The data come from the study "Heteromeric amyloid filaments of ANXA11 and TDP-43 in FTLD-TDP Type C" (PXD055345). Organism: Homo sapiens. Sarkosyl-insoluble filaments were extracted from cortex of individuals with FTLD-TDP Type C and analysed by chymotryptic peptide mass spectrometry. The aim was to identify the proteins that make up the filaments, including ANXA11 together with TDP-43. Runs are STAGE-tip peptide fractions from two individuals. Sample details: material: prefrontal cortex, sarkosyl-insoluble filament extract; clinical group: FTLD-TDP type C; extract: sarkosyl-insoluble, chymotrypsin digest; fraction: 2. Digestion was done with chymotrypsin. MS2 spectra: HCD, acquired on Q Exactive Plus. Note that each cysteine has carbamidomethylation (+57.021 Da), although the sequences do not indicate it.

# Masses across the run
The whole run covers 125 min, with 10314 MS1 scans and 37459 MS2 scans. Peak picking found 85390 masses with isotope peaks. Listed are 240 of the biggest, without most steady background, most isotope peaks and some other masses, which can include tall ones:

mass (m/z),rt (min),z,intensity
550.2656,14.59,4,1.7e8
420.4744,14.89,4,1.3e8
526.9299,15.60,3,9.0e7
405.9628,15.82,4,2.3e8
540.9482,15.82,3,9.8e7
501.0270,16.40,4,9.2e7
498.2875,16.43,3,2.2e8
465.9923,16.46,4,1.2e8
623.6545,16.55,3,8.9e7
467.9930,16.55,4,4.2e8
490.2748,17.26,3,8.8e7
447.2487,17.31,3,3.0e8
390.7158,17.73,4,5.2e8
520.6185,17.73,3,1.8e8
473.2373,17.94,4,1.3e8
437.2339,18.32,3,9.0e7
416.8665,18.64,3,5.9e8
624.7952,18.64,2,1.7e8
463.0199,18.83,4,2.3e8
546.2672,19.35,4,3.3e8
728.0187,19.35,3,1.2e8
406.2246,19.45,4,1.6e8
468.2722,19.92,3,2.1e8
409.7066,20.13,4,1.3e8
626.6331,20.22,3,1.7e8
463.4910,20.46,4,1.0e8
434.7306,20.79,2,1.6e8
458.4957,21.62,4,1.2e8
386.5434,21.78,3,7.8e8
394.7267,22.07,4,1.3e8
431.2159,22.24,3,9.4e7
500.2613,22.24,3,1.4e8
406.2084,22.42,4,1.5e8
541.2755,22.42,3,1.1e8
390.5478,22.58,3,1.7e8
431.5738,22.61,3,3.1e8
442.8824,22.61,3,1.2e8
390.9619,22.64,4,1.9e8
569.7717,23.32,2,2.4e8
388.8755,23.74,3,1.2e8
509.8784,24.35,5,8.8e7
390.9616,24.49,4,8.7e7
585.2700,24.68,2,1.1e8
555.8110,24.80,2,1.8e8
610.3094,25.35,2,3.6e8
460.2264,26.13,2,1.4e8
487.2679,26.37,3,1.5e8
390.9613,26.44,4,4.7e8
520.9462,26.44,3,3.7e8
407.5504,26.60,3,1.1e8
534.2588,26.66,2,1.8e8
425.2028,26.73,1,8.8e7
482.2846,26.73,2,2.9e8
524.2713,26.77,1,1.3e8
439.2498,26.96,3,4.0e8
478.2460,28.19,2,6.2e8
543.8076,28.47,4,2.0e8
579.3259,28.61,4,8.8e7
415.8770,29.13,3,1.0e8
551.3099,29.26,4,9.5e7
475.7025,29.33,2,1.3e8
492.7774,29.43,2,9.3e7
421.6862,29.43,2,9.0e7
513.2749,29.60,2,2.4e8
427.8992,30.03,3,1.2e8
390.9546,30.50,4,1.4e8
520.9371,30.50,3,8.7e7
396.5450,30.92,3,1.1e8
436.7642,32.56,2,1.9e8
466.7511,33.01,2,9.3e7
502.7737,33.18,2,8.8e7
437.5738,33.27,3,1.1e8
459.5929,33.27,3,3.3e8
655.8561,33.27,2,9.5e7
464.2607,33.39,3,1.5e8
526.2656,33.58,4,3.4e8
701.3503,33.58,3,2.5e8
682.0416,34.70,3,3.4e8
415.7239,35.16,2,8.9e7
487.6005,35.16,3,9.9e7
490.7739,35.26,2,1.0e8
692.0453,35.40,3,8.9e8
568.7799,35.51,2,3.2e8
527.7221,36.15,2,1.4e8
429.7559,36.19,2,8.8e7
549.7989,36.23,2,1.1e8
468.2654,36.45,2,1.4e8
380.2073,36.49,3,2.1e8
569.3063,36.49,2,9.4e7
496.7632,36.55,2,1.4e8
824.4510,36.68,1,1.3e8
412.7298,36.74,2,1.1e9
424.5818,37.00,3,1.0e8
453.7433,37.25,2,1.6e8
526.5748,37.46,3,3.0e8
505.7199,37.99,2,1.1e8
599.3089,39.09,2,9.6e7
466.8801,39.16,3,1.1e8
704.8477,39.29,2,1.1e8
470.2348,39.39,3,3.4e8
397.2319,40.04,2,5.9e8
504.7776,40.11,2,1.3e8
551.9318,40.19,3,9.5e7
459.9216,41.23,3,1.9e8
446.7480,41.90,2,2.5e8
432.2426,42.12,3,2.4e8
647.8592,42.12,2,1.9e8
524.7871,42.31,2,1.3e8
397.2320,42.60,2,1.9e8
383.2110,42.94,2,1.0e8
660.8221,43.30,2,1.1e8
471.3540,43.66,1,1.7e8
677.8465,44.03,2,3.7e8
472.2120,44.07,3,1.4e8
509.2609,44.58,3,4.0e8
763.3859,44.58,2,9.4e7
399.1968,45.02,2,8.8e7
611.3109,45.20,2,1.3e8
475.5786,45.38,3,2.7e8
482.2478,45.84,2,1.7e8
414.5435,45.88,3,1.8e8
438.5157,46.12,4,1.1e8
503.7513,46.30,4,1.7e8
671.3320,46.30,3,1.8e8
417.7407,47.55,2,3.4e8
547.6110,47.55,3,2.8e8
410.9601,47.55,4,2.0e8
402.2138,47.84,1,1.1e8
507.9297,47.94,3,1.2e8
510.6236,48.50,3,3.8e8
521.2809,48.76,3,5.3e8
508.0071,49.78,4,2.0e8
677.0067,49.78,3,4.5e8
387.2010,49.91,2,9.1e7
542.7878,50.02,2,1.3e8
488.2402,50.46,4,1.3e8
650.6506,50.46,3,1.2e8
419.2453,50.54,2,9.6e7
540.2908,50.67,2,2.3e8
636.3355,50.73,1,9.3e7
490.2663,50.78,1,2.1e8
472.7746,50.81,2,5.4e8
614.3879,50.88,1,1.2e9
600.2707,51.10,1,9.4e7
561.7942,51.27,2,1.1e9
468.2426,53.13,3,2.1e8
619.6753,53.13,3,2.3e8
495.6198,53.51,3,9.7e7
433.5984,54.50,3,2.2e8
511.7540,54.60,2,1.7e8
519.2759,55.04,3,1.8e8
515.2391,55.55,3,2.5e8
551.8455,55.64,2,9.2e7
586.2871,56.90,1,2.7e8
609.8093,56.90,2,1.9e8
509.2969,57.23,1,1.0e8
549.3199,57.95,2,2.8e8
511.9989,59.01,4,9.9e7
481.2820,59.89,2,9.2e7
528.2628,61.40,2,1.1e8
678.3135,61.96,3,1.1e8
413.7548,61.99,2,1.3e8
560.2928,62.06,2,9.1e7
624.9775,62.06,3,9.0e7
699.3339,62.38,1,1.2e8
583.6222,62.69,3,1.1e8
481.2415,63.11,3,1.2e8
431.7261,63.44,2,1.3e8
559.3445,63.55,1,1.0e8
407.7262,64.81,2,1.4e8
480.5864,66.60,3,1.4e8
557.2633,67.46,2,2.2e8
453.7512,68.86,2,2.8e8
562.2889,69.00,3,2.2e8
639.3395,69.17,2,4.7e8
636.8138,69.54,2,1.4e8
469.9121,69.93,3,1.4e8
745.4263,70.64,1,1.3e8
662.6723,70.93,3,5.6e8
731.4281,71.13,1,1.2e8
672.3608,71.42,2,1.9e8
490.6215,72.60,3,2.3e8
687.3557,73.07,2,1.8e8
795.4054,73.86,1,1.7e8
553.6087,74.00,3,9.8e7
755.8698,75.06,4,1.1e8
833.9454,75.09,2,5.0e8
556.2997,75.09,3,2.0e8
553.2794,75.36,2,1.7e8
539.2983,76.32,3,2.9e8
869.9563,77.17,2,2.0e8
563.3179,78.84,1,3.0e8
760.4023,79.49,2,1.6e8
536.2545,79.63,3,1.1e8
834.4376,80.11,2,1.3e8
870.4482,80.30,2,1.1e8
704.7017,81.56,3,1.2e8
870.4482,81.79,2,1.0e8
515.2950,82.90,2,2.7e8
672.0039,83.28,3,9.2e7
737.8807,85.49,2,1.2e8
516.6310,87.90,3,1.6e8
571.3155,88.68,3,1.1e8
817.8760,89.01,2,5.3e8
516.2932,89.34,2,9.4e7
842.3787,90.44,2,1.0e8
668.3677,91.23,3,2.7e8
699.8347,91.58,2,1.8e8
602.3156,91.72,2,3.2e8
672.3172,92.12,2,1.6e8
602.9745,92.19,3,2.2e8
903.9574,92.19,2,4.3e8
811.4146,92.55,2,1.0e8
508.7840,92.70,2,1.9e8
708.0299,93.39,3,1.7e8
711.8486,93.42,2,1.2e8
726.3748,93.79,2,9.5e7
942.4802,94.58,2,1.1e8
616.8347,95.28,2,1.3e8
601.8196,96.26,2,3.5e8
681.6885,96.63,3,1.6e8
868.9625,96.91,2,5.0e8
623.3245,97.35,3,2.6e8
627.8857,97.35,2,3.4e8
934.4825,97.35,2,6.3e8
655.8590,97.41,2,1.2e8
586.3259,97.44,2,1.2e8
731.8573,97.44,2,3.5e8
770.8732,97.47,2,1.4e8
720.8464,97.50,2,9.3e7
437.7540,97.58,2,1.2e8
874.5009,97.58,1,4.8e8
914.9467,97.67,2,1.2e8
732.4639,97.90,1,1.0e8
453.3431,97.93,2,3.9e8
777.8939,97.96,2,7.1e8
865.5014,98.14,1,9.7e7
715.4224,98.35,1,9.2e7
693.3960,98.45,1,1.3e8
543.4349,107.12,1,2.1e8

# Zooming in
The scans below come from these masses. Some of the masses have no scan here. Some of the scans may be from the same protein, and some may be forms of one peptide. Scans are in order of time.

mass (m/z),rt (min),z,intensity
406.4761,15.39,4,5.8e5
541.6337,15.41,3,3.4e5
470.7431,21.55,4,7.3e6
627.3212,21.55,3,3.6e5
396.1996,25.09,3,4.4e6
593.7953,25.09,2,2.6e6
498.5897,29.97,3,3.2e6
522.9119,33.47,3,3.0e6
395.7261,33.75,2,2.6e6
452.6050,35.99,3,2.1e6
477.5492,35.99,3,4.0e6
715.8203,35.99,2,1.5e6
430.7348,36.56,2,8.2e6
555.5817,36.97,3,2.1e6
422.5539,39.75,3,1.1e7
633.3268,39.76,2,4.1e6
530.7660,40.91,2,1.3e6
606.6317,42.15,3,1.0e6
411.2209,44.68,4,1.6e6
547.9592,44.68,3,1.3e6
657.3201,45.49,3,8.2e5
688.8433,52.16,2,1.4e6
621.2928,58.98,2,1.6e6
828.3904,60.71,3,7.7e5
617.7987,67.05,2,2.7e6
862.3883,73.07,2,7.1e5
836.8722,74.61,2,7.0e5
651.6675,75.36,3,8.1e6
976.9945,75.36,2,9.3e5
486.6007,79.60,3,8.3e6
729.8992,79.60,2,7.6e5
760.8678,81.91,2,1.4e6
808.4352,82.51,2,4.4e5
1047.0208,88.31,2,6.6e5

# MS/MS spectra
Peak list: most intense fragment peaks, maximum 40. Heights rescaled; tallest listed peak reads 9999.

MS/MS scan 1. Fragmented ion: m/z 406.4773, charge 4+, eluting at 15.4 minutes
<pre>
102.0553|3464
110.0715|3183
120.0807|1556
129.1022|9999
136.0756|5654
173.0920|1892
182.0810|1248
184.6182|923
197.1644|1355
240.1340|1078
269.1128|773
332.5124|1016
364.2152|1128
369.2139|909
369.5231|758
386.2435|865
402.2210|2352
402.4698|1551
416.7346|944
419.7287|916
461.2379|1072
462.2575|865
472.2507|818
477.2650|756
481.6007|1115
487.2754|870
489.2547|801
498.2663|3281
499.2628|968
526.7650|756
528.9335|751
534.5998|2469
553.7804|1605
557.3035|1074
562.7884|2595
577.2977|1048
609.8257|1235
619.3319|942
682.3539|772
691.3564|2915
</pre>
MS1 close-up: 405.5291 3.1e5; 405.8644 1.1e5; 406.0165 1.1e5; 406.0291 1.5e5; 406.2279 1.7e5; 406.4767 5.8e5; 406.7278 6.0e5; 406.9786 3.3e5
Fragment annotation:
* 102.0553 = Imm-E
* 136.0756 = Imm-Y
* 182.0810 = y1+
* 184.6182 = b4-H2O++
* 269.1128 = y2+
* 332.5124 = y8+++
* 369.2139 = b4-NH3+
* 386.2435 = b4+
* 402.2210 = parent-NH3++++
* 402.4698 = parent-NH3++++ iso1
* 461.2379 = y12+++
* 498.2663 = y8++
* 553.7804 = y9-H2O++
* 562.7884 = y9++
* 619.3319 = y10++
* 682.3539 = y12-H2O++
* 691.3564 = y12++
Possible identities: {"KIGSLEGKREQKSY": "90%"}
Protein: Phosphatidylinositol 3-kinase catalytic subunit type 3 (PIK3C3, Q8NEB9)

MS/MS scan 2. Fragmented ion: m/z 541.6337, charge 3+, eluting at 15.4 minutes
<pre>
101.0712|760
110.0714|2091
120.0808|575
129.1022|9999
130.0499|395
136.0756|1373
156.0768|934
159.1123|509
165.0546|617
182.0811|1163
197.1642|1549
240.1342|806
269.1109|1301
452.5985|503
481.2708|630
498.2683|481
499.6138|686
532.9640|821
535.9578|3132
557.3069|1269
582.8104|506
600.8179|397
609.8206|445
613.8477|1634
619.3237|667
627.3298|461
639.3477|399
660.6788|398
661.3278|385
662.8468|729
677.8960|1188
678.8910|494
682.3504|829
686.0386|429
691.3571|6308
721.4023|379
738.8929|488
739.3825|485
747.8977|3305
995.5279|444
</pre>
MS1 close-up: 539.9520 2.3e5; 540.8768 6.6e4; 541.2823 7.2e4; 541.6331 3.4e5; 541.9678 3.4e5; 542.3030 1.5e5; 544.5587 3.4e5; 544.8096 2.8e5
The same neutral mass as scan 1, at another charge and at about the same time. Recurring here: that scan's y1+, y2+, y8++, y10++ and y12++.
Fragment annotation:
* 101.0712 = Imm-Q
* 136.0756 = Imm-Y
* 182.0811 = y1+
* 269.1109 = y2+
* 498.2683 = y8++
* 535.9578 = parent-NH3+++
* 613.8477 = b11++
* 619.3237 = y10++
* 662.8468 = y11++
* 677.8960 = b12++
* 682.3504 = y12-H2O++
* 691.3571 = y12++
* 721.4023 = b13++
* 738.8929 = y13-H2O++
* 739.3825 = y13-NH3++
* 747.8977 = y13++
* 995.5279 = y8+
Possible identities: {"KIGSLEGKREQKSY": "99%"}
Protein: Phosphatidylinositol 3-kinase catalytic subunit type 3 (PIK3C3, Q8NEB9)

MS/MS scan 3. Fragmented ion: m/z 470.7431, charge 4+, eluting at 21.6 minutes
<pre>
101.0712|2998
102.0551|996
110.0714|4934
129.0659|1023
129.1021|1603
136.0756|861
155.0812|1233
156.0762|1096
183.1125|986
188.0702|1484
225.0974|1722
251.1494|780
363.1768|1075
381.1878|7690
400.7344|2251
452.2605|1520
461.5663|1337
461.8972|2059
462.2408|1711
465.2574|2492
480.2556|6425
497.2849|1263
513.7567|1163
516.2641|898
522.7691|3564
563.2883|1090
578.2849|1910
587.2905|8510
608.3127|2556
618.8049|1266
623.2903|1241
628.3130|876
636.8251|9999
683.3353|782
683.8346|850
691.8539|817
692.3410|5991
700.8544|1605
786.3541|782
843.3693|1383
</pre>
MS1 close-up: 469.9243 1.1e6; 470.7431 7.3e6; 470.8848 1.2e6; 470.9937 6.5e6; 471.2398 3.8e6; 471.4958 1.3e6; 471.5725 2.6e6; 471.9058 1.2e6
Fragment annotation:
* 101.0712 = Imm-Q
* 102.0551 = Imm-E
* 110.0714 = Imm-H
* 225.0974 = b2+
* 363.1768 = b4-H2O+
* 381.1878 = b4+
* 400.7344 = y6++
* 452.2605 = a5+
* 462.2408 = b5-H2O+
* 465.2574 = y7++
* 480.2556 = b5+
* 516.2641 = y4+
* 522.7691 = y8++
* 578.2849 = y9-H2O++
* 587.2905 = y9++
* 608.3127 = b6+
* 628.3130 = y10-NH3++
* 636.8251 = y10++
* 691.8539 = y11-H2O++
* 692.3410 = y11-NH3++
* 700.8544 = y11++
Possible identities: {"HSVGVQVEDEKRHGRF": "99%"}
Protein: Disks large-associated protein 2 (DLGAP2, Q9P1A6)

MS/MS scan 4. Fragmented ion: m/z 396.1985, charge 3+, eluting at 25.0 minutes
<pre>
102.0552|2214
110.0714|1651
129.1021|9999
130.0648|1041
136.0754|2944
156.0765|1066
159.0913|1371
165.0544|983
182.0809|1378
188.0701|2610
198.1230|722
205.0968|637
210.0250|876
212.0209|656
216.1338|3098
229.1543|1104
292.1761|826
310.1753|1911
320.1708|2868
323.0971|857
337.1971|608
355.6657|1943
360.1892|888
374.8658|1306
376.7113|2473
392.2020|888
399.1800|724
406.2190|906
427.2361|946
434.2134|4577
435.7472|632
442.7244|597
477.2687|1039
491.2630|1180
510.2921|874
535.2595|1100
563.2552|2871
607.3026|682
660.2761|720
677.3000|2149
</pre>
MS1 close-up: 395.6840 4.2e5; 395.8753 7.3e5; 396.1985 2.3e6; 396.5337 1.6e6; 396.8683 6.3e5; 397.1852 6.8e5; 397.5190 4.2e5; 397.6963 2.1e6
Fragment annotation:
* 102.0552 = Imm-E
* 136.0754 = Imm-Y
* 182.0809 = y1+
* 292.1761 = a2+
* 310.1753 = y2+
* 320.1708 = b2+
* 406.2190 = a3+
* 434.2134 = b3+
* 510.2921 = y4+
* 535.2595 = a4+
* 563.2552 = b4+
* 607.3026 = y5-NH3+
* 660.2761 = b5-NH3+
* 677.3000 = b5+
Possible identities: {"RYNENLSKY": "99%"}
Protein: Citron Rho-interacting kinase (CIT, O14578)

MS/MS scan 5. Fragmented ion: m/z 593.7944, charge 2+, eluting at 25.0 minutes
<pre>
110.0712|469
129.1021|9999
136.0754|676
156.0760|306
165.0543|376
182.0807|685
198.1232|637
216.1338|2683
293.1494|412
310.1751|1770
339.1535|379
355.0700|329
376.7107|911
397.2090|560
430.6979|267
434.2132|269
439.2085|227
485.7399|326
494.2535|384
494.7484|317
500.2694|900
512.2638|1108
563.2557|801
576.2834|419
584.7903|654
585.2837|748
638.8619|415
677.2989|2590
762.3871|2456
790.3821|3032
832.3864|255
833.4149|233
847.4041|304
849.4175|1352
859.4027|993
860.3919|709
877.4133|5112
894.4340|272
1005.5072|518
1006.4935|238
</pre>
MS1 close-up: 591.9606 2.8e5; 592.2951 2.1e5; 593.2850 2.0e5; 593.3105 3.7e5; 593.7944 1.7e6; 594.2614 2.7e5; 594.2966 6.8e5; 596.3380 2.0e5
The same neutral mass as scan 4, in a different charge state and at about the same time. The peaks in common include that scan's b3+, b4+, b5+, y1+ and y2+.
Fragment annotation:
* 136.0754 = Imm-Y
* 182.0807 = y1+
* 198.1232 = internal SK-H2O
* 216.1338 = internal SK
* 293.1494 = y2-NH3+
* 310.1751 = y2+
* 339.1535 = b5++
* 397.2090 = y3+
* 430.6979 = b7-NH3++
* 434.2132 = b3+
* 439.2085 = b7++
* 494.2535 = b8-H2O++
* 494.7484 = b8-NH3++
* 563.2557 = b4+
* 584.7903 = parent-H2O++
* 585.2837 = parent-NH3++
* 677.2989 = b5+
* 762.3871 = a6+
* 790.3821 = b6+
* 849.4175 = a7+
* 859.4027 = b7-H2O+
* 860.3919 = b7-NH3+
* 877.4133 = b7+
* 1005.5072 = b8+
Possible identities: {"RYNENLSKY": "99%"}
Protein: Citron Rho-interacting kinase (CIT, O14578)

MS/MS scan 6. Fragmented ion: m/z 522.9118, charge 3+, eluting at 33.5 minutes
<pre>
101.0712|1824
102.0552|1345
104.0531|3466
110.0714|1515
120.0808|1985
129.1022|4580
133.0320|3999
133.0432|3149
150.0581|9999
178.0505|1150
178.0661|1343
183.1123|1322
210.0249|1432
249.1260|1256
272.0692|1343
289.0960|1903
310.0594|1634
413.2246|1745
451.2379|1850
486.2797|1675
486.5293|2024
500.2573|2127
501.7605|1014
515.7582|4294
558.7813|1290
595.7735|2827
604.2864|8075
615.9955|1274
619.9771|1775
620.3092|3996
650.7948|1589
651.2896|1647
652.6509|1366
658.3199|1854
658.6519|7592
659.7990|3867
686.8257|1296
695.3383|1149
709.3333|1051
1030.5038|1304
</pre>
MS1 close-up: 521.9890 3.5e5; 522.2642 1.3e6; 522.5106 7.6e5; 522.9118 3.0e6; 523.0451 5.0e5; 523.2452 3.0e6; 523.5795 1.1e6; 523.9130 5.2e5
Fragment annotation:
* 101.0712 = Imm-Q
* 102.0552 = Imm-E
* 104.0531 = Imm-M
* 133.0432 = Imm-C(cam)
* 150.0581 = y1+
* 249.1260 = y2+
* 413.2246 = b4+
* 451.2379 = b8++
* 500.2573 = b5+
* 515.7582 = b9++
* 595.7735 = b10++
* 650.7948 = b11-H2O++
* 651.2896 = b11-NH3++
* 659.7990 = b11++
* 709.3333 = b12++
* 1030.5038 = b9+
Possible identities: {"GRQASKCLECQVM": "99%"}
Protein: Citron Rho-interacting kinase (CIT, O14578)

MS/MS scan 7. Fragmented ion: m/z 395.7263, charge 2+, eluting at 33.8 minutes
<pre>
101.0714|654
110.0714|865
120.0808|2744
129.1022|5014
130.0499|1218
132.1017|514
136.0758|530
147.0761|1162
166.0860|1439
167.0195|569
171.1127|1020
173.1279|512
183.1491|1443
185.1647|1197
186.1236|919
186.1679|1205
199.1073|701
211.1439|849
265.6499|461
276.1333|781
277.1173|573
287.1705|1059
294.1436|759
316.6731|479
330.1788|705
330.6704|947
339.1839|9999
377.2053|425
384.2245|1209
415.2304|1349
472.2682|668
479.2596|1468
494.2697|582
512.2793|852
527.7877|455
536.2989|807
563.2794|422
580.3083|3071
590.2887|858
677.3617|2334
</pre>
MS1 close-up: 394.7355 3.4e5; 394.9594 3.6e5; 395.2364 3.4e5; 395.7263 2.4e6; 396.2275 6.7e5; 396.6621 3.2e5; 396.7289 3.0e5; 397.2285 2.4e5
Fragment annotation:
* 101.0714 = Imm-Q
* 120.0808 = Imm-F
* 166.0860 = y1+
* 171.1127 = internal PT-CO
* 183.1491 = a2+
* 186.1236 = internal GK
* 199.1073 = internal PT
* 211.1439 = b2+
* 276.1333 = y2-H2O+
* 277.1173 = y2-NH3+
* 287.1705 = internal TGK
* 294.1436 = y2+
* 330.1788 = y6-H2O++
* 330.6704 = y6-NH3++
* 339.1839 = y6++
* 384.2245 = internal PTGK
* 415.2304 = internal TGKQ
* 479.2596 = y4+
* 512.2793 = internal PTGKQ
* 563.2794 = y5-NH3+
* 580.3083 = y5+
* 677.3617 = y6+
Possible identities: {"LPTGKQF": "95%"}
Protein: Ubiquitin-like-conjugating enzyme ATG3 (ATG3, Q9NT62)

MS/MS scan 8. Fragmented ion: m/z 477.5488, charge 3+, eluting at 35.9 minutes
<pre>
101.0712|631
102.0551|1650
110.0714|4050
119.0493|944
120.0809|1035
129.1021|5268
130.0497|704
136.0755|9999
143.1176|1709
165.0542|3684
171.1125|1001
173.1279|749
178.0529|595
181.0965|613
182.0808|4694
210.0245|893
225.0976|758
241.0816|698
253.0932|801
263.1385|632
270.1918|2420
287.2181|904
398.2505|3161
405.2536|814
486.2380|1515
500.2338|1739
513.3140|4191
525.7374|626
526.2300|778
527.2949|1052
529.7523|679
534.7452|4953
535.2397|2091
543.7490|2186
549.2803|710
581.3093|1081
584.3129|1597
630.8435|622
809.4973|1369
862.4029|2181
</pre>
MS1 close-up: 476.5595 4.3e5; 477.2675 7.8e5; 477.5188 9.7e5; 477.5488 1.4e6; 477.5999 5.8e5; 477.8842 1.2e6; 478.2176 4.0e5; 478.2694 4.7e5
Fragment annotation:
* 101.0712 = Imm-Q
* 102.0551 = Imm-E
* 110.0714 = Imm-H
* 136.0755 = Imm-Y
* 182.0808 = y1+
* 225.0976 = internal HS
* 253.0932 = internal DH
* 270.1918 = b2+
* 398.2505 = b3+
* 500.2338 = b8++
* 527.2949 = b4+
* 534.7452 = b9-H2O++
* 535.2397 = b9-NH3++
* 543.7490 = b9++
* 584.3129 = b5+
* 862.4029 = b7+
Possible identities: {"RLQEGYDHSYY": "99%"}
Protein: S-formylglutathione hydrolase (ESD, P10768)

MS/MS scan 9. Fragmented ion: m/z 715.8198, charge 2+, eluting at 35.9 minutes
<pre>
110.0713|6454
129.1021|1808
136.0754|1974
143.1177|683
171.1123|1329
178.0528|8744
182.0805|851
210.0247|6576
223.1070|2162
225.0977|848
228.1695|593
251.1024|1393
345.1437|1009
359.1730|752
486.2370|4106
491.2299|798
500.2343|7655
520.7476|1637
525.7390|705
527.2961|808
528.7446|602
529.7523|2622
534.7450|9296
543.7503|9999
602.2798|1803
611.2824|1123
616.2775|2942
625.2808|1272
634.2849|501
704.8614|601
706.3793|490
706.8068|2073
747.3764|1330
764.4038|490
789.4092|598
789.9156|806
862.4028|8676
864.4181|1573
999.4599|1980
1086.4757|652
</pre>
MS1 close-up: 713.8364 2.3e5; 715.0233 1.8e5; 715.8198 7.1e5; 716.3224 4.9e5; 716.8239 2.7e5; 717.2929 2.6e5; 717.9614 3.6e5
Same neutral mass as scan 8, at another charge and at about the same time. Shared peaks include that scan's b4+, b7+, b8++, b9++ and y1+.
Fragment annotation:
* 110.0713 = Imm-H
* 136.0754 = Imm-Y
* 182.0805 = y1+
* 223.1070 = internal SY-CO
* 225.0977 = internal HS
* 251.1024 = internal SY
* 345.1437 = y2+
* 491.2299 = b8-H2O++
* 500.2343 = b8++
* 527.2961 = b4+
* 534.7450 = b9-H2O++
* 543.7503 = b9++
* 616.2775 = b10-H2O++
* 625.2808 = b10++
* 706.8068 = parent-H2O++
* 747.3764 = b6+
* 862.4028 = b7+
* 999.4599 = b8+
Possible identities: {"RLQEGYDHSYY": "99%"}
Protein: S-formylglutathione hydrolase (ESD, P10768)

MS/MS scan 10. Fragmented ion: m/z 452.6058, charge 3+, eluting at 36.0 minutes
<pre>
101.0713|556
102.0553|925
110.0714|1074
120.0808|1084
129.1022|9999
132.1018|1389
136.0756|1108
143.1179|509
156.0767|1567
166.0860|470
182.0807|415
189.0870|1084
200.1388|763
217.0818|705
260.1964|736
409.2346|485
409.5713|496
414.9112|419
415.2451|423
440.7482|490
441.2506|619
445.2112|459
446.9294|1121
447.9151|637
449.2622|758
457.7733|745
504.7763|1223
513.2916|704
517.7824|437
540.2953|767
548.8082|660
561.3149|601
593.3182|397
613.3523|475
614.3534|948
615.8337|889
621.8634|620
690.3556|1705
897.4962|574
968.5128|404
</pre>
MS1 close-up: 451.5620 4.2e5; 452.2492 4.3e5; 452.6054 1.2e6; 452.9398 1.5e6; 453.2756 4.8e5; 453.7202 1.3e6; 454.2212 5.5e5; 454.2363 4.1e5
Fragment annotation:
* 101.0713 = Imm-Q
* 102.0553 = Imm-E
* 120.0808 = b2-H2O++
* 132.1018 = y1+
* 260.1964 = y2+
* 440.7482 = b7-NH3++
* 446.9294 = parent-NH3+++
* 449.2622 = b7++
* 504.7763 = b8-NH3++
* 513.2916 = b8++
* 540.2953 = b9-NH3++
* 548.8082 = b9++
* 614.3534 = y10++
Possible identities: {"KQRLLEEQAKL": "99%"}
Protein: Citron Rho-interacting kinase (CIT, O14578)

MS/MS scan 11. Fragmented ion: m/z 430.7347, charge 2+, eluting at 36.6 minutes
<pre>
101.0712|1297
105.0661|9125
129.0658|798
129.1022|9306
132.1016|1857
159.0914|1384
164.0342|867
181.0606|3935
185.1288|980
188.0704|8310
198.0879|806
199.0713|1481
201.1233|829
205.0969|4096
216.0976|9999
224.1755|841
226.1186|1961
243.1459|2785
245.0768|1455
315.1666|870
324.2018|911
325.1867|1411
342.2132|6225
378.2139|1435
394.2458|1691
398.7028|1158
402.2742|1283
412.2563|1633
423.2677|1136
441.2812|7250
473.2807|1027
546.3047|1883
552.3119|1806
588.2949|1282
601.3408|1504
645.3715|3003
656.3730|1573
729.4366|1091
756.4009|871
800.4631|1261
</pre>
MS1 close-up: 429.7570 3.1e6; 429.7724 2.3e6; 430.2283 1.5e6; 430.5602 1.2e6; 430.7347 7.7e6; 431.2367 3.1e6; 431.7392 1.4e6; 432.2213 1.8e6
Fragment annotation:
* 101.0712 = Imm-Q
* 159.0914 = Imm-W
* 198.0879 = b2-H2O+
* 199.0713 = b2-NH3+
* 205.0969 = y1+
* 216.0976 = b2+
* 315.1666 = b3+
* 342.2132 = internal VNK
* 441.2812 = internal VNKV
* 546.3047 = y4+
* 645.3715 = y5+
* 656.3730 = b6+
* 756.4009 = y6-NH3+
Possible identities: {"SQVNKVW": "45%", "anything else": "55%"}
Protein: Citron Rho-interacting kinase (CIT, O14578), if the peptide is right

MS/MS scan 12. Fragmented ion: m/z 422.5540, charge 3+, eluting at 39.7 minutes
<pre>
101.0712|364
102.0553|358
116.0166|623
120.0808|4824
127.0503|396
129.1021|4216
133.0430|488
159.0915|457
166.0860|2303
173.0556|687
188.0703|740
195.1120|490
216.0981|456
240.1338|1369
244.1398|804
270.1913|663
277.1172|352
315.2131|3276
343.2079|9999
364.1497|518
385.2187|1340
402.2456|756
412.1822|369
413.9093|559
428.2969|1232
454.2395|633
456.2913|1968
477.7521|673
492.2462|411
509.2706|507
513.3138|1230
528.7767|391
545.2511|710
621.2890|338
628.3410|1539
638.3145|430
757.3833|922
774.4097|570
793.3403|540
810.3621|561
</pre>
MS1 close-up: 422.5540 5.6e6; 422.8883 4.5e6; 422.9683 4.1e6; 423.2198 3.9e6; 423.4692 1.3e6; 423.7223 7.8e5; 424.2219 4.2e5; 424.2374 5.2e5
Fragment annotation:
* 101.0712 = Imm-Q
* 102.0553 = Imm-E
* 120.0808 = Imm-F
* 166.0860 = y1+
* 173.0556 = internal GD
* 216.0981 = internal SQ
* 244.1398 = b2+
* 277.1172 = y2-NH3+
* 315.2131 = a3+
* 343.2079 = b3+
* 364.1497 = y3-NH3+
* 428.2969 = a4+
* 456.2913 = b4+
* 477.7521 = b9-H2O++
* 492.2462 = y4-NH3+
* 509.2706 = y4+
* 513.3138 = b5+
* 621.2890 = y5-NH3+
* 628.3410 = b6+
* 638.3145 = y5+
* 757.3833 = b7+
* 793.3403 = y7-NH3+
* 810.3621 = y7+
Possible identities: {"RSVLGDEKSQF": "99%"}
Protein: Citron Rho-interacting kinase (CIT, O14578)

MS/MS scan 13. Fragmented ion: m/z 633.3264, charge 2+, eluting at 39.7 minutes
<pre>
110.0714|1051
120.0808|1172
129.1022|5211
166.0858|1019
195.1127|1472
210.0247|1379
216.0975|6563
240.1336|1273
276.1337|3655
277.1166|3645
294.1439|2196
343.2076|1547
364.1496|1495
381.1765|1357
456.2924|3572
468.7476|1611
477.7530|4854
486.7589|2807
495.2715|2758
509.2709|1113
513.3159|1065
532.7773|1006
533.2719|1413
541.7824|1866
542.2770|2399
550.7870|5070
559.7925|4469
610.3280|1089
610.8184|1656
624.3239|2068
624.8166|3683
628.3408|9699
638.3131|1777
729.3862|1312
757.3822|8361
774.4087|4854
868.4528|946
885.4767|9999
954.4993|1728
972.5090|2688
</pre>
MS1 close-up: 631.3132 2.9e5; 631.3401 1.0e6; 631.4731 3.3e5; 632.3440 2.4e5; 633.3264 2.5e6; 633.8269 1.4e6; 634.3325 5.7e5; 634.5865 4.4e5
The same neutral mass as scan 12, in a different charge state and at about the same time. Shared peaks include that scan's b3+, b4+, b5+, b6+, b7+, y1+, y4+ and y5+.
Fragment annotation:
* 120.0808 = Imm-F
* 166.0858 = y1+
* 216.0975 = internal SQ
* 276.1337 = y2-H2O+
* 277.1166 = y2-NH3+
* 294.1439 = y2+
* 343.2076 = b3+
* 364.1496 = y3-NH3+
* 381.1765 = y3+
* 456.2924 = b4+
* 477.7530 = b9-H2O++
* 486.7589 = b9++
* 509.2709 = y4+
* 513.3159 = b5+
* 541.7824 = b10-H2O++
* 542.2770 = b10-NH3++
* 550.7870 = b10++
* 610.3280 = b6-H2O+
* 624.3239 = parent-H2O++
* 624.8166 = parent-NH3++
* 628.3408 = b6+
* 638.3131 = y5+
* 729.3862 = a7+
* 757.3822 = b7+
* 868.4528 = b8-NH3+
* 885.4767 = b8+
* 954.4993 = b9-H2O+
* 972.5090 = b9+
Possible identities: {"RSVLGDEKSQF": "99%"}
Protein: Citron Rho-interacting kinase (CIT, O14578)

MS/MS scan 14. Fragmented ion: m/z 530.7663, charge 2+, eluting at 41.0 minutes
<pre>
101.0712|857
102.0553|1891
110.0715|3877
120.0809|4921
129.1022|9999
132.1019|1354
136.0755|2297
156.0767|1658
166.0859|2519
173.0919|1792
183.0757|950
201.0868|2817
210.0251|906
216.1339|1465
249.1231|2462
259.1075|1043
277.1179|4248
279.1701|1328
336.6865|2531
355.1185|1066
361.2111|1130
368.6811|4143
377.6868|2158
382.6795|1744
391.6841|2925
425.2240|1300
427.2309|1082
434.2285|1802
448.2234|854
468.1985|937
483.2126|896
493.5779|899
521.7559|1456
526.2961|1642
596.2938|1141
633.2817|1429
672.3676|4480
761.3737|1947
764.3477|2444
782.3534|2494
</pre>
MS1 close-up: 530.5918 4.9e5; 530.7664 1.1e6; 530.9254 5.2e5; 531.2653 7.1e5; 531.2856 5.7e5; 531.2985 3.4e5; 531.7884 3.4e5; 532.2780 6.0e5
Fragment annotation:
* 102.0553 = a1+
* 110.0715 = Imm-H
* 120.0809 = Imm-F
* 166.0859 = y1+
* 173.0919 = a2+
* 183.0757 = b2-H2O+
* 201.0868 = b2+
* 279.1701 = y2+
* 355.1185 = internal GCH
* 382.6795 = b7-H2O++
* 391.6841 = b7++
* 448.2234 = b8++
* 468.1985 = internal GCHL
* 483.2126 = internal KGCH
* 521.7559 = parent-H2O++
* 633.2817 = y5+
* 761.3737 = y6+
* 764.3477 = b7-H2O+
* 782.3534 = b7+
Possible identities: {"EAVKGCHLF": "99%"}
Protein: Citron Rho-interacting kinase (CIT, O14578)

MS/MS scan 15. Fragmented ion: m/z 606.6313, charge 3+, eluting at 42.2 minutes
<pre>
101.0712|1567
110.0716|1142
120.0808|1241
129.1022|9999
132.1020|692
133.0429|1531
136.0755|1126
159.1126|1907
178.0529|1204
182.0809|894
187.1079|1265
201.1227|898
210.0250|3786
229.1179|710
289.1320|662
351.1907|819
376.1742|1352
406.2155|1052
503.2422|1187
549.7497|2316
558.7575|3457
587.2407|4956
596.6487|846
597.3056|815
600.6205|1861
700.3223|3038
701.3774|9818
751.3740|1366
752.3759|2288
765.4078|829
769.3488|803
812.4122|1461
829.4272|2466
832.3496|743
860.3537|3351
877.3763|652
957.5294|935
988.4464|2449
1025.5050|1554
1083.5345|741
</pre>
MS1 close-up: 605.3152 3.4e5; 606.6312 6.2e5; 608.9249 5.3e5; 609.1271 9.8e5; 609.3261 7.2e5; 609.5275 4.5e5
Fragment annotation:
* 101.0712 = Imm-Q
* 132.1020 = y1+
* 133.0429 = Imm-C(cam)
* 201.1227 = internal DL-CO
* 229.1179 = internal DL
* 289.1320 = internal CK
* 351.1907 = y6++
* 549.7497 = b9-H2O++
* 558.7575 = b9++
* 587.2407 = b5+
* 600.6205 = parent-NH3+++
* 700.3223 = b6+
* 701.3774 = y6+
* 812.4122 = y7-NH3+
* 829.4272 = y7+
* 860.3537 = b7+
* 957.5294 = y8+
* 988.4464 = b8+
Possible identities: {"RGEEDLCKQPNRMAL picked at isotope +1": "90%"}
Protein: Calcium-dependent secretion activator 2 (CADPS2, Q86UW7)

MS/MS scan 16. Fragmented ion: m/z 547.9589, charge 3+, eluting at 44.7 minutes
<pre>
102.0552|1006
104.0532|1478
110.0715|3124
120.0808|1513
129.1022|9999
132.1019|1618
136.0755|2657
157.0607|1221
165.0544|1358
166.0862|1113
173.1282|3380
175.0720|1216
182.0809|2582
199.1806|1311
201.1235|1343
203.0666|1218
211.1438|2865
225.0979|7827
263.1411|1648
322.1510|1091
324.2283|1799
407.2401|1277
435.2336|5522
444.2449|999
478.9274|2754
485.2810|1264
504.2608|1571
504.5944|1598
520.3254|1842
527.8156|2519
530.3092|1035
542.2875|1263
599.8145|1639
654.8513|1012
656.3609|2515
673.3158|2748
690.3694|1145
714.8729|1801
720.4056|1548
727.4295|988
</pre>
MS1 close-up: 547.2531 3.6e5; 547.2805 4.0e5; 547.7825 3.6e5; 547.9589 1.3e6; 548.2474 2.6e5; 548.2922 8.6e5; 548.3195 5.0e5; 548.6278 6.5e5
Fragment annotation:
* 102.0552 = Imm-E
* 104.0532 = Imm-M
* 110.0715 = Imm-H
* 132.1019 = y1+
* 166.0862 = b3++
* 175.0720 = a2+
* 203.0666 = b2+
* 263.1411 = y2+
* 444.2449 = b4+
* 485.2810 = y8++
* 542.2875 = parent-NH3+++
* 599.8145 = y10++
* 654.8513 = b11++
* 656.3609 = y11++
* 673.3158 = b6+
* 690.3694 = b12++
* 720.4056 = y12++
* 727.4295 = y6+
Possible identities: {"SDKLNDLEKKHAML": "99%"}
Protein: Citron Rho-interacting kinase (CIT, O14578)

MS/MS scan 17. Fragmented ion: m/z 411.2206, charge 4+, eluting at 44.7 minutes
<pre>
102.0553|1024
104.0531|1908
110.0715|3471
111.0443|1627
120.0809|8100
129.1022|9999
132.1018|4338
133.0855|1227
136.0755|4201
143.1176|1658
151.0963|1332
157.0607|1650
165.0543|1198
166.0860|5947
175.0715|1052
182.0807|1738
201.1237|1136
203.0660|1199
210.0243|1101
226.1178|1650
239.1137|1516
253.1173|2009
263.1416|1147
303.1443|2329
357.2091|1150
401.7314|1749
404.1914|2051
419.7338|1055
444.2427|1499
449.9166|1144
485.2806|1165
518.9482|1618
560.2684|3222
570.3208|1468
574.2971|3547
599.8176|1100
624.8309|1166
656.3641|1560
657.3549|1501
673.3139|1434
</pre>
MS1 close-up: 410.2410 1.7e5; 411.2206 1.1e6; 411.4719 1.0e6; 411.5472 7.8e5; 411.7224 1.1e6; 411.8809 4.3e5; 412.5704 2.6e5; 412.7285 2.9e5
Same neutral mass as scan 16, in a different charge state and at about the same time. The peaks in common include scan 16's b3++, b4+, b6+, y1+, y2+, y8++, y10++ and y11++.
Fragment annotation:
* 102.0553 = Imm-E
* 104.0531 = Imm-M
* 110.0715 = Imm-H
* 132.1018 = y1+
* 166.0860 = b3++
* 175.0715 = a2+
* 203.0660 = b2+
* 263.1416 = y2+
* 419.7338 = y7-H2O++
* 444.2427 = b4+
* 485.2806 = y8++
* 518.9482 = y13+++
* 599.8176 = y10++
* 656.3641 = y11++
* 673.3139 = b6+
Possible identities: {"SDKLNDLEKKHAML": "99%"}
Protein: Citron Rho-interacting kinase (CIT, O14578)

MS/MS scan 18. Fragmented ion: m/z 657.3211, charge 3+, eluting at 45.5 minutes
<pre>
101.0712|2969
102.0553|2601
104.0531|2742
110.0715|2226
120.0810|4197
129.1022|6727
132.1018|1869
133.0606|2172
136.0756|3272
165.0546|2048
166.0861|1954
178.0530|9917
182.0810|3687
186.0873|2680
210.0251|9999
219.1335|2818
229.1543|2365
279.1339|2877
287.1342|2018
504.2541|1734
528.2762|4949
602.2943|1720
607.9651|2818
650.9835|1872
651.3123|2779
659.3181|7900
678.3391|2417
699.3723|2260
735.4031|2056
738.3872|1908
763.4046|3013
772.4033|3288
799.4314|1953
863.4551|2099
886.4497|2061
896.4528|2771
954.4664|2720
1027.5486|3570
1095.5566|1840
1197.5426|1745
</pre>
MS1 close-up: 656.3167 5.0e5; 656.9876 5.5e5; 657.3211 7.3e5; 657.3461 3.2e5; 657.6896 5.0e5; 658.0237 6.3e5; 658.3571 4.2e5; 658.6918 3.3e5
Fragment annotation:
* 102.0553 = Imm-E
* 104.0531 = Imm-M
* 120.0810 = Imm-F
* 166.0861 = y1+
* 528.2762 = b4+
* 650.9835 = parent-H2O+++
* 651.3123 = parent-NH3+++
* 659.3181 = b5+
* 738.3872 = y6+
* 772.4033 = b6+
* 886.4497 = b7+
* 954.4664 = y8+
* 1197.5426 = y10+
Possible identities: {"REIEMINESEKRSSNF picked at isotope +1": "90%"}
Protein: Phosphatidylinositol 3-kinase catalytic subunit type 3 (PIK3C3, Q8NEB9)

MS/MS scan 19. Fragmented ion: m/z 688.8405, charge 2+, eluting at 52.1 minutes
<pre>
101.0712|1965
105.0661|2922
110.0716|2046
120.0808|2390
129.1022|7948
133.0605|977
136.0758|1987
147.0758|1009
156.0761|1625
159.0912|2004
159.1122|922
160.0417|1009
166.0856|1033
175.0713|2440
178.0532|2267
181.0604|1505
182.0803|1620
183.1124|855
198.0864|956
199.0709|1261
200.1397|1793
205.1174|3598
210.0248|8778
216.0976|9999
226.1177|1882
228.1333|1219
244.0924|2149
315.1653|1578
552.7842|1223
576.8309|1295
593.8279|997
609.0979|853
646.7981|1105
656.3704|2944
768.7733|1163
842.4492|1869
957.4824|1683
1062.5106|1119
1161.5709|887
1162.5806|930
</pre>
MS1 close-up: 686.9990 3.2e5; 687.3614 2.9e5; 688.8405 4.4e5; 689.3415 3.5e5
Fragment annotation:
* 101.0712 = Imm-Q
* 159.0912 = Imm-W
* 198.0864 = b2-H2O+
* 199.0709 = b2-NH3+
* 205.1174 = y2+
* 216.0976 = b2+
* 315.1653 = b3+
* 656.3704 = b6+
* 842.4492 = b7+
* 957.4824 = b8+
* 1062.5106 = y9+
Possible identities: {"SQVNKVWDQSSV": "99%"}
Protein: Citron Rho-interacting kinase (CIT, O14578)

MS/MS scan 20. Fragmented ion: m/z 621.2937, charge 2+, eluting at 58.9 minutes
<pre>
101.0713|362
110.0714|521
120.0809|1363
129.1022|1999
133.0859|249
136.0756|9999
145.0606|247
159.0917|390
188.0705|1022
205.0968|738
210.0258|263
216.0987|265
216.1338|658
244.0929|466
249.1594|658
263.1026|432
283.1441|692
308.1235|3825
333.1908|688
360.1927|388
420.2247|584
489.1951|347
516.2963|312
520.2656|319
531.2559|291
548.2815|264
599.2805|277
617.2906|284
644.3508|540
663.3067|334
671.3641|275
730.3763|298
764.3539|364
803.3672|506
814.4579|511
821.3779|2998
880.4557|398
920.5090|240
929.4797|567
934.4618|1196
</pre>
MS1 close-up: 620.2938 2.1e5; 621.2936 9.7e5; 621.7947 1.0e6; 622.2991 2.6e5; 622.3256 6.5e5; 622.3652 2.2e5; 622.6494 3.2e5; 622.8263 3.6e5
Fragment annotation:
* 101.0713 = Imm-Q
* 136.0756 = Imm-Y
* 145.0606 = b2+
* 159.0917 = Imm-W
* 205.0968 = y1+
* 216.0987 = internal QS
* 216.1338 = internal SK
* 244.0929 = internal DQ
* 308.1235 = b3+
* 333.1908 = y2+
* 420.2247 = y3+
* 531.2559 = y4-NH3+
* 548.2815 = y4+
* 663.3067 = y5+
* 764.3539 = y6+
* 803.3672 = y7-H2O+
* 821.3779 = y7+
* 934.4618 = y8+
Possible identities: {"SGYLGTDQSKW": "99%"}
Protein: S-formylglutathione hydrolase (ESD, P10768)

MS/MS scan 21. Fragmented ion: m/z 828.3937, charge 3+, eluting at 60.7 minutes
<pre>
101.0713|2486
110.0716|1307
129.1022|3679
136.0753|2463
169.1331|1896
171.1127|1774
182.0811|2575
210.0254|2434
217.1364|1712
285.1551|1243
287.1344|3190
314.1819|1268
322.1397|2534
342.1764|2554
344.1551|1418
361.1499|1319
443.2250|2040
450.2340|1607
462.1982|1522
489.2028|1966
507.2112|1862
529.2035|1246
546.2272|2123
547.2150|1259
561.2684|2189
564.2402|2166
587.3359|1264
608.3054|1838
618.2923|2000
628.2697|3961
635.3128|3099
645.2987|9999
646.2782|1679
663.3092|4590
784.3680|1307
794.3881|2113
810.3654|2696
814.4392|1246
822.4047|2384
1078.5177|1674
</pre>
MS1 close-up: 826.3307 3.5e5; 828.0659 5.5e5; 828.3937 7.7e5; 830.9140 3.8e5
Fragment annotation: no assignments
Possible identities: unidentified

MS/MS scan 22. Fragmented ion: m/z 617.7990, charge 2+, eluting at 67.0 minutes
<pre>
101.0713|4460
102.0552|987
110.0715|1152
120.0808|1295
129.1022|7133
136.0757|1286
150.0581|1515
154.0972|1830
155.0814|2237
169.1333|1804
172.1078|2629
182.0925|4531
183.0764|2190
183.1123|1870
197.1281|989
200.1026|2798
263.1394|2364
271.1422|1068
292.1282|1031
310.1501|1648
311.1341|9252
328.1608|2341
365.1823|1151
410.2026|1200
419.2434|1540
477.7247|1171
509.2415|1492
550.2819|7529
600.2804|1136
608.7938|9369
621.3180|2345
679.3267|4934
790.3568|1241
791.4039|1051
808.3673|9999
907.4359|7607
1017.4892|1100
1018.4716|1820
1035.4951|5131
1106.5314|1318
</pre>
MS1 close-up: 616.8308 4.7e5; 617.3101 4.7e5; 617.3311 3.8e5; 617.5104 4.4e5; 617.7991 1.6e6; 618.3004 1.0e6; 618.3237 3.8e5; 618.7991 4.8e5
Fragment annotation:
* 101.0713 = a1+
* 102.0552 = Imm-E
* 150.0581 = y1+
* 172.1078 = a2+
* 182.0925 = b2-H2O+
* 183.0764 = b2-NH3+
* 200.1026 = b2+
* 263.1394 = y2+
* 310.1501 = b3-H2O+
* 311.1341 = b3-NH3+
* 328.1608 = b3+
* 410.2026 = b4-NH3+
* 419.2434 = y3+
* 477.7247 = b8-H2O++
* 509.2415 = y8-H2O++
* 550.2819 = y4+
* 608.7938 = parent-H2O++
* 679.3267 = y5+
* 790.3568 = y6-H2O+
* 808.3673 = y6+
* 907.4359 = y7+
* 1017.4892 = y8-H2O+
* 1018.4716 = y8-NH3+
* 1035.4951 = y8+
* 1106.5314 = y9+
Possible identities: {"QAQVEEMRLM": "99%"}
Protein: Citron Rho-interacting kinase (CIT, O14578)

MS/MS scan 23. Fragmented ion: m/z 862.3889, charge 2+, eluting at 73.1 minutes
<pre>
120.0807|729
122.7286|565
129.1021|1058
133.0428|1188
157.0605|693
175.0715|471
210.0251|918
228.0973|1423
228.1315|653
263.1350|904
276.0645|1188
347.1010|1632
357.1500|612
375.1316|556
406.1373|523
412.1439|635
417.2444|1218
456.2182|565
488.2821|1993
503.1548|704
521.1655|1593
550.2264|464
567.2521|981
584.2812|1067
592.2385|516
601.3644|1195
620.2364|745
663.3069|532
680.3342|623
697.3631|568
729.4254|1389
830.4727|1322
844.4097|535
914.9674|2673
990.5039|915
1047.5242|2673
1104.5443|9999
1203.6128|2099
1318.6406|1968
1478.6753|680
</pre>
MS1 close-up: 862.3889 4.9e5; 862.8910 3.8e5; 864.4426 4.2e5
Fragment annotation:
* 133.0428 = Imm-C(cam)
* 157.0605 = b2-H2O+
* 175.0715 = b2+
* 228.0973 = b3-H2O+
* 276.0645 = internal CD
* 347.1010 = internal ACD
* 375.1316 = internal CDV
* 406.1373 = b4+
* 417.2444 = y3+
* 488.2821 = y4+
* 503.1548 = b5-H2O+
* 521.1655 = b5+
* 592.2385 = a6+
* 601.3644 = y5+
* 620.2364 = b6+
* 729.4254 = y7+
* 830.4727 = y8+
* 990.5039 = y9+
* 1047.5242 = y10+
* 1104.5443 = y11+
* 1203.6128 = y12+
* 1318.6406 = y13+
* 1478.6753 = y14+
Possible identities: {"SSACDVGGCTGALAREL": "99%"}
Protein: Probable bifunctional dTTP/UTP pyrophosphatase/methyltransferase protein (ASMTL, O95671)

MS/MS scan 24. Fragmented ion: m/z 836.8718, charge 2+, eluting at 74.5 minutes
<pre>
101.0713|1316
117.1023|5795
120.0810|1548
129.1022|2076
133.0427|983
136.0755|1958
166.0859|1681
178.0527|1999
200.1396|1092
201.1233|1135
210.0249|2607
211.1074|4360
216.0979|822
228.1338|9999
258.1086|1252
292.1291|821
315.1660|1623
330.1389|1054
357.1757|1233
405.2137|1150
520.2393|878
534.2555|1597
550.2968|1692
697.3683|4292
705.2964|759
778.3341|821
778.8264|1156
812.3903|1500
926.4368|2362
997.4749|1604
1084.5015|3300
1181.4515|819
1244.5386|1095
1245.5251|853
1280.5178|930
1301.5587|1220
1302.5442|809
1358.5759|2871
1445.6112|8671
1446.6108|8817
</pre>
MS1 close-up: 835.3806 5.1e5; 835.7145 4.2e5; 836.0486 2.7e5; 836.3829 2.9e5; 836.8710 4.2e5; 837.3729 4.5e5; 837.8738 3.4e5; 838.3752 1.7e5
Fragment annotation:
* 101.0713 = Imm-Q
* 120.0810 = Imm-F
* 133.0427 = Imm-C(cam)
* 166.0859 = y1+
* 200.1396 = a2+
* 211.1074 = b2-NH3+
* 216.0979 = internal QS
* 228.1338 = b2+
* 315.1660 = b3+
* 330.1389 = internal QSGG
* 550.2968 = y4+
* 697.3683 = y5+
* 778.3341 = y14-H2O++
* 778.8264 = y14-NH3++
* 812.3903 = y6+
* 926.4368 = y7+
* 997.4749 = y8+
* 1084.5015 = y9+
* 1244.5386 = y10+
* 1301.5587 = y11+
* 1358.5759 = y12+
* 1445.6112 = y13+
* 1446.6108 = y13+ iso1
Possible identities: {"VQSGGCSANDFREVF": "99%"}
Protein: Calcium-dependent secretion activator 2 (CADPS2, Q86UW7)

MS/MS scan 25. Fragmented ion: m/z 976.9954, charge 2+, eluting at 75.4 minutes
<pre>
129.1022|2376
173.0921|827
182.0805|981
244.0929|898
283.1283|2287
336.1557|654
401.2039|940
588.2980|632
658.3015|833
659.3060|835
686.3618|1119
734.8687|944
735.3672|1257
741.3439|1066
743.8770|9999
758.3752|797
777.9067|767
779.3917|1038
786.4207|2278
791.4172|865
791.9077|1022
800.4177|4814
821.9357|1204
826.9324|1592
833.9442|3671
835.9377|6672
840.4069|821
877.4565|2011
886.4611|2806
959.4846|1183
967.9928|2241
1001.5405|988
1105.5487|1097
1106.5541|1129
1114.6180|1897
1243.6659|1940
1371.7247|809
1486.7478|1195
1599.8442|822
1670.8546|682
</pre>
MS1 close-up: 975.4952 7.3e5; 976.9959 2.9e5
Fragment annotation:
* 173.0921 = internal AT
* 182.0805 = y1+
* 244.0929 = internal QD
* 283.1283 = y2+
* 336.1557 = y3-H2O+
* 401.2039 = internal DLAT
* 686.3618 = b12++
* 734.8687 = b13-H2O++
* 735.3672 = b13-NH3++
* 743.8770 = b13++
* 791.4172 = b14-H2O++
* 791.9077 = b14-NH3++
* 800.4177 = b14++
* 826.9324 = b15-H2O++
* 835.9377 = b15++
* 877.4565 = b16-H2O++
* 886.4611 = b16++
* 967.9928 = parent-H2O++
* 1001.5405 = b9+
* 1114.6180 = b10+
* 1243.6659 = b11+
* 1371.7247 = b12+
* 1486.7478 = b13+
* 1599.8442 = b14+
* 1670.8546 = b15+
Possible identities: {"KASETQRSLLEQDLATY": "99%"}
Protein: Citron Rho-interacting kinase (CIT, O14578)

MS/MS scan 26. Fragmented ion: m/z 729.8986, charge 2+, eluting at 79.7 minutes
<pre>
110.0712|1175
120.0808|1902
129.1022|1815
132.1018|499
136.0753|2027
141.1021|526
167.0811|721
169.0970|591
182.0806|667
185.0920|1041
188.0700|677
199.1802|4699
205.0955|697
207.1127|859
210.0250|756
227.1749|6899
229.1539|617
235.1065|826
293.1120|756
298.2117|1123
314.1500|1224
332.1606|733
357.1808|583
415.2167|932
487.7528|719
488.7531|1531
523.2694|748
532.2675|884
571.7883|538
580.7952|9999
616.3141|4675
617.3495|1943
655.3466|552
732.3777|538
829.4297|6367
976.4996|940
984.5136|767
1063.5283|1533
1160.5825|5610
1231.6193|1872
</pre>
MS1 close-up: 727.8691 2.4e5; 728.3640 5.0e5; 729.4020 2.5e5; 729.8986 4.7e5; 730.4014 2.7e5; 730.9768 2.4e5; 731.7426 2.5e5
Fragment annotation:
* 120.0808 = Imm-F
* 141.1021 = internal AP-CO
* 167.0811 = internal PS-H2O
* 169.0970 = internal AP
* 185.0920 = internal PS
* 199.1802 = a2+
* 205.0955 = y1+
* 207.1127 = internal SF-CO
* 227.1749 = b2+
* 235.1065 = internal SF
* 298.2117 = b3+
* 314.1500 = internal PSF-H2O
* 332.1606 = internal PSF
* 415.2167 = y6++
* 488.7531 = y7++
* 532.2675 = y8++
* 571.7883 = y9-H2O++
* 580.7952 = y9++
* 616.3141 = y10++
* 617.3495 = y4+
* 732.3777 = y5+
* 829.4297 = y6+
* 976.4996 = y7+
* 1063.5283 = y8+
* 1160.5825 = y9+
* 1231.6193 = y10+
Possible identities: {"LLAPSFPDKQRW picked at isotope +1": "99%"}
Protein: Citron Rho-interacting kinase (CIT, O14578)

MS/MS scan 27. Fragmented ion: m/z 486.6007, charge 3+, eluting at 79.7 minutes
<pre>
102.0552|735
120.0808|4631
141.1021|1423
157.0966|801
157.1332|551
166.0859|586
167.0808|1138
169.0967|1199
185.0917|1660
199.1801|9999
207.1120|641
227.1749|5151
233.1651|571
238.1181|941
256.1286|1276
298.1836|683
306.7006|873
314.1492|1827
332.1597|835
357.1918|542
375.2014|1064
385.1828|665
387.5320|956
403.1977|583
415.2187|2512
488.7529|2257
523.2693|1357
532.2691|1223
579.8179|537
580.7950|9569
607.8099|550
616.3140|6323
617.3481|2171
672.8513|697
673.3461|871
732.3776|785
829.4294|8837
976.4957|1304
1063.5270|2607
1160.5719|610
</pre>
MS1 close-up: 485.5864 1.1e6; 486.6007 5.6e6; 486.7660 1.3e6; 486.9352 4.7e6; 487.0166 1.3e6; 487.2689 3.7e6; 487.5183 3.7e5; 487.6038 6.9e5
Fragment annotation:
* 120.0808 = Imm-F
* 141.1021 = internal AP-CO
* 157.0966 = internal PS-CO
* 167.0808 = internal PS-H2O
* 169.0967 = internal AP
* 185.0917 = internal PS
* 199.1801 = a2+
* 227.1749 = b2+
* 238.1181 = internal APS-H2O
* 256.1286 = internal APS
* 314.1492 = internal PSF-H2O
* 332.1597 = internal PSF
* 387.5320 = y9+++
* 403.1977 = internal APSF
* 415.2187 = y6++
* 488.7529 = y7++
* 532.2691 = y8++
* 580.7950 = y9++
* 616.3140 = y10++
* 617.3481 = y4+
* 672.8513 = y11++
* 732.3776 = y5+
* 829.4294 = y6+
* 976.4957 = y7+
* 1063.5270 = y8+
* 1160.5719 = y9+
Possible identities: {"LLAPSFPDKQRW": "99%"}
Protein: Citron Rho-interacting kinase (CIT, O14578)

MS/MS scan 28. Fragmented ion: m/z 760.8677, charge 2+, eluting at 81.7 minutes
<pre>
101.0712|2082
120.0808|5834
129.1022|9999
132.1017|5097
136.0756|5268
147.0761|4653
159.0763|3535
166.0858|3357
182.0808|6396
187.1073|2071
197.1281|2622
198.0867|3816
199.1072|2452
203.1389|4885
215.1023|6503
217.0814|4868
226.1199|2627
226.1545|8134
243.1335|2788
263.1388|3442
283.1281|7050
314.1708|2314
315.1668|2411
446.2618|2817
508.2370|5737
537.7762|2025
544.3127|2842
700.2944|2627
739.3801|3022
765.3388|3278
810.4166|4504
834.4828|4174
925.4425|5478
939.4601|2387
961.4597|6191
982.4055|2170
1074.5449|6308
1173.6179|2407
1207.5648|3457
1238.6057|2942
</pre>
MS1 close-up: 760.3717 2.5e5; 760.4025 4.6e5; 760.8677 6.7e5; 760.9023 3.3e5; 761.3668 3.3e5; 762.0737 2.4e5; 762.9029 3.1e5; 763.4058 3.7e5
Fragment annotation:
* 136.0756 = Imm-Y
* 182.0808 = y1+
* 187.1073 = a2+
* 215.1023 = b2+
* 283.1281 = y2+
* 314.1708 = b3+
* 939.4601 = b9+
* 1207.5648 = y11+
* 1238.6057 = b12+
Possible identities: {"VDVPKPGMDLADTY": "90%"}
Protein: Calcium-dependent secretion activator 2 (CADPS2, Q86UW7)
Likely co-fragmented peptide: GYKGEETPVIVGSAL (2+, m/z 760.40): y1+ 132.1017, y2+ 203.1389, y5+ 446.2618, b7+ 765.3388, b9+ 961.4597, b10+ 1074.5449, b11+ 1173.6179

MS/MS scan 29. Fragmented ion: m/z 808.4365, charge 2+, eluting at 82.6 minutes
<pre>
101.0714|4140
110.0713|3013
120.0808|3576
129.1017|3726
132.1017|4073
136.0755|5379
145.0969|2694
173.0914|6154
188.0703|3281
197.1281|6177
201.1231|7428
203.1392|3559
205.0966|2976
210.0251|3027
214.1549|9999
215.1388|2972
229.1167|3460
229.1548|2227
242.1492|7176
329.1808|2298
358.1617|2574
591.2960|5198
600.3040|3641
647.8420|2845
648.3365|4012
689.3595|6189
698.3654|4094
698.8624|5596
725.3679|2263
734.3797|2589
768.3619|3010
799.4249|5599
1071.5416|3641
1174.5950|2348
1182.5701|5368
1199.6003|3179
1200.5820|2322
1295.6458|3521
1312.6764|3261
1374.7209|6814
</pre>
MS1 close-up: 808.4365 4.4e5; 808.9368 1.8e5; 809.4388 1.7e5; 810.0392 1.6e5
Fragment annotation:
* 101.0714 = a1+
* 132.1017 = y1+
* 145.0969 = internal TA-CO
* 173.0914 = internal TA
* 197.1281 = internal LT-H2O
* 201.1231 = internal LS
* 203.1392 = y2+
* 214.1549 = a2+
* 215.1388 = internal LT
* 242.1492 = b2+
* 329.1808 = b3+
* 591.2960 = b10-H2O++
* 600.3040 = b10++
* 647.8420 = b11-H2O++
* 648.3365 = b11-NH3++
* 698.3654 = b12-H2O++
* 698.8624 = b12-NH3++
* 734.3797 = b13-NH3++
* 799.4249 = parent-H2O++
* 1071.5416 = b9+
* 1174.5950 = y10+
* 1182.5701 = b10-NH3+
* 1199.6003 = b10+
* 1295.6458 = b11-NH3+
* 1312.6764 = b11+
* 1374.7209 = y12+
Possible identities: {"QLSLQERESQLTAL": "98%"}
Protein: Citron Rho-interacting kinase (CIT, O14578)

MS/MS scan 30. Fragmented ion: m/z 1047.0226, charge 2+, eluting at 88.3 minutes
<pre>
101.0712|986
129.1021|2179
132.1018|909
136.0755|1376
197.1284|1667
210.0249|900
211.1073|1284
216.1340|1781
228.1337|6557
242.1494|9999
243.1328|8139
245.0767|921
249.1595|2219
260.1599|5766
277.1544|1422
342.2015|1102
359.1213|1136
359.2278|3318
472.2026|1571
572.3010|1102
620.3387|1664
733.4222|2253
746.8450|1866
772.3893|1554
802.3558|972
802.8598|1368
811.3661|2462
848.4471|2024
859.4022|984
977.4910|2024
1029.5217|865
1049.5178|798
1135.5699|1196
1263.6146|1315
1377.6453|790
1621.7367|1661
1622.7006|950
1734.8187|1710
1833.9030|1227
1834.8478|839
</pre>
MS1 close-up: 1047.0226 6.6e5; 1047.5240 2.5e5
Fragment annotation:
* 101.0712 = Imm-Q
* 132.1018 = y1+
* 136.0755 = Imm-Y
* 216.1340 = internal SK
* 228.1337 = internal VQ
* 242.1494 = y2-H2O+
* 243.1328 = y2-NH3+
* 245.0767 = internal DE
* 249.1595 = a2+
* 260.1599 = y2+
* 277.1544 = b2+
* 342.2015 = y3-NH3+
* 359.1213 = internal NDE
* 359.2278 = y3+
* 472.2026 = internal NDEI
* 620.3387 = b5+
* 733.4222 = b6+
* 746.8450 = b14++
* 802.3558 = b15-H2O++
* 802.8598 = b15-NH3++
* 811.3661 = b15++
* 848.4471 = b7+
* 859.4022 = b16-NH3++
* 977.4910 = b8+
* 1135.5699 = b10+
* 1263.6146 = b12+
* 1377.6453 = b13+
* 1621.7367 = b15+
* 1734.8187 = b16+
* 1833.9030 = b17+
Possible identities: {"YLSKQLDEASGANDEIVQL": "99%"}
Protein: Citron Rho-interacting kinase (CIT, O14578)

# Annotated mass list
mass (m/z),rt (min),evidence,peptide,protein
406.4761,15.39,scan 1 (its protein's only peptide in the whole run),KIGSLEGKREQKSY,PIK3C3 (rests on one peptide)
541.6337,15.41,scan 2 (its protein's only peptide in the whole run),KIGSLEGKREQKSY,PIK3C3 (rests on one peptide)
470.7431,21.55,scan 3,HSVGVQVEDEKRHGRF,DLGAP2
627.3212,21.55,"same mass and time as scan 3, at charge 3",HSVGVQVEDEKRHGRF,DLGAP2
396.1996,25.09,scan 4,RYNENLSKY,CIT
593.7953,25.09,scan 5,RYNENLSKY,CIT
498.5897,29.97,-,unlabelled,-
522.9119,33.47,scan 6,GRQASKCLECQVM,CIT
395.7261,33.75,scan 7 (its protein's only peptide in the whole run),LPTGKQF,ATG3 (rests on one peptide)
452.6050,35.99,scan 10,KQRLLEEQAKL,CIT
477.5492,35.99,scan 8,RLQEGYDHSYY,ESD
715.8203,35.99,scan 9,RLQEGYDHSYY,ESD
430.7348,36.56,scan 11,SQVNKVW (only a guess),"CIT, if the peptide is right"
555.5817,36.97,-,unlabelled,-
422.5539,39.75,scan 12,RSVLGDEKSQF,CIT
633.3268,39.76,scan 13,RSVLGDEKSQF,CIT
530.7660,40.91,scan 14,EAVKGCHLF,CIT
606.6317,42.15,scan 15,RGEEDLCKQPNRMAL picked at isotope +1,CADPS2
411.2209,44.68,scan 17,SDKLNDLEKKHAML,CIT
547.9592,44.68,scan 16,SDKLNDLEKKHAML,CIT
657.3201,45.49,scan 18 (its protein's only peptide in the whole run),REIEMINESEKRSSNF picked at isotope +1,PIK3C3 (rests on one peptide)
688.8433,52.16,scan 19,SQVNKVWDQSSV,CIT
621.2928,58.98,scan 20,SGYLGTDQSKW,ESD
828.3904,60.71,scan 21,unlabelled,-
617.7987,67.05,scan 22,QAQVEEMRLM,CIT
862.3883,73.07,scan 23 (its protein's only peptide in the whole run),SSACDVGGCTGALAREL,ASMTL (rests on one peptide)
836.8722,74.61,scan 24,VQSGGCSANDFREVF,CADPS2
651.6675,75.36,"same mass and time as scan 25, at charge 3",KASETQRSLLEQDLATY,CIT
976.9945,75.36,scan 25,KASETQRSLLEQDLATY,CIT
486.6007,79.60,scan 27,LLAPSFPDKQRW,CIT
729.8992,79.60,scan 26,LLAPSFPDKQRW picked at isotope +1,CIT
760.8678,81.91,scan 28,VDVPKPGMDLADTY,CADPS2
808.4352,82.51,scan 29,QLSLQERESQLTAL,CIT
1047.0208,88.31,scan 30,YLSKQLDEASGANDEIVQL,CIT

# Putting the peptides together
- Scans 1, 2 and 18: 2 peptides of Phosphatidylinositol 3-kinase catalytic subunit type 3 (PIK3C3, Q8NEB9). These scans cover residues 22-35 and 199-214 of its 887 residues.
- Scans 4, 5, 6, 10, 12, 13, 14, 16, 17, 19, 22, 25, 26, 27, 29 and 30: 12 peptides of Citron Rho-interacting kinase (CIT, O14578). These scans cover residues 494-510, 558-567, 880-893, 969-987, 1047-1057, 1118-1131, 1149-1159, 1386-1398, 1543-1554, 1683-1691, 1714-1722 and 2016-2027 of its 2027 residues. Scan 11 may belong here too.
- Scans 8, 9 and 20: 2 peptides of S-formylglutathione hydrolase (ESD, P10768). These scans cover residues 189-199 and 253-263 of its 282 residues.
- Scans 15, 24 and 28: 3 peptides of Calcium-dependent secretion activator 2 (CADPS2, Q86UW7). These scans cover residues 163-177, 212-226 and 1165-1178 of its 1296 residues.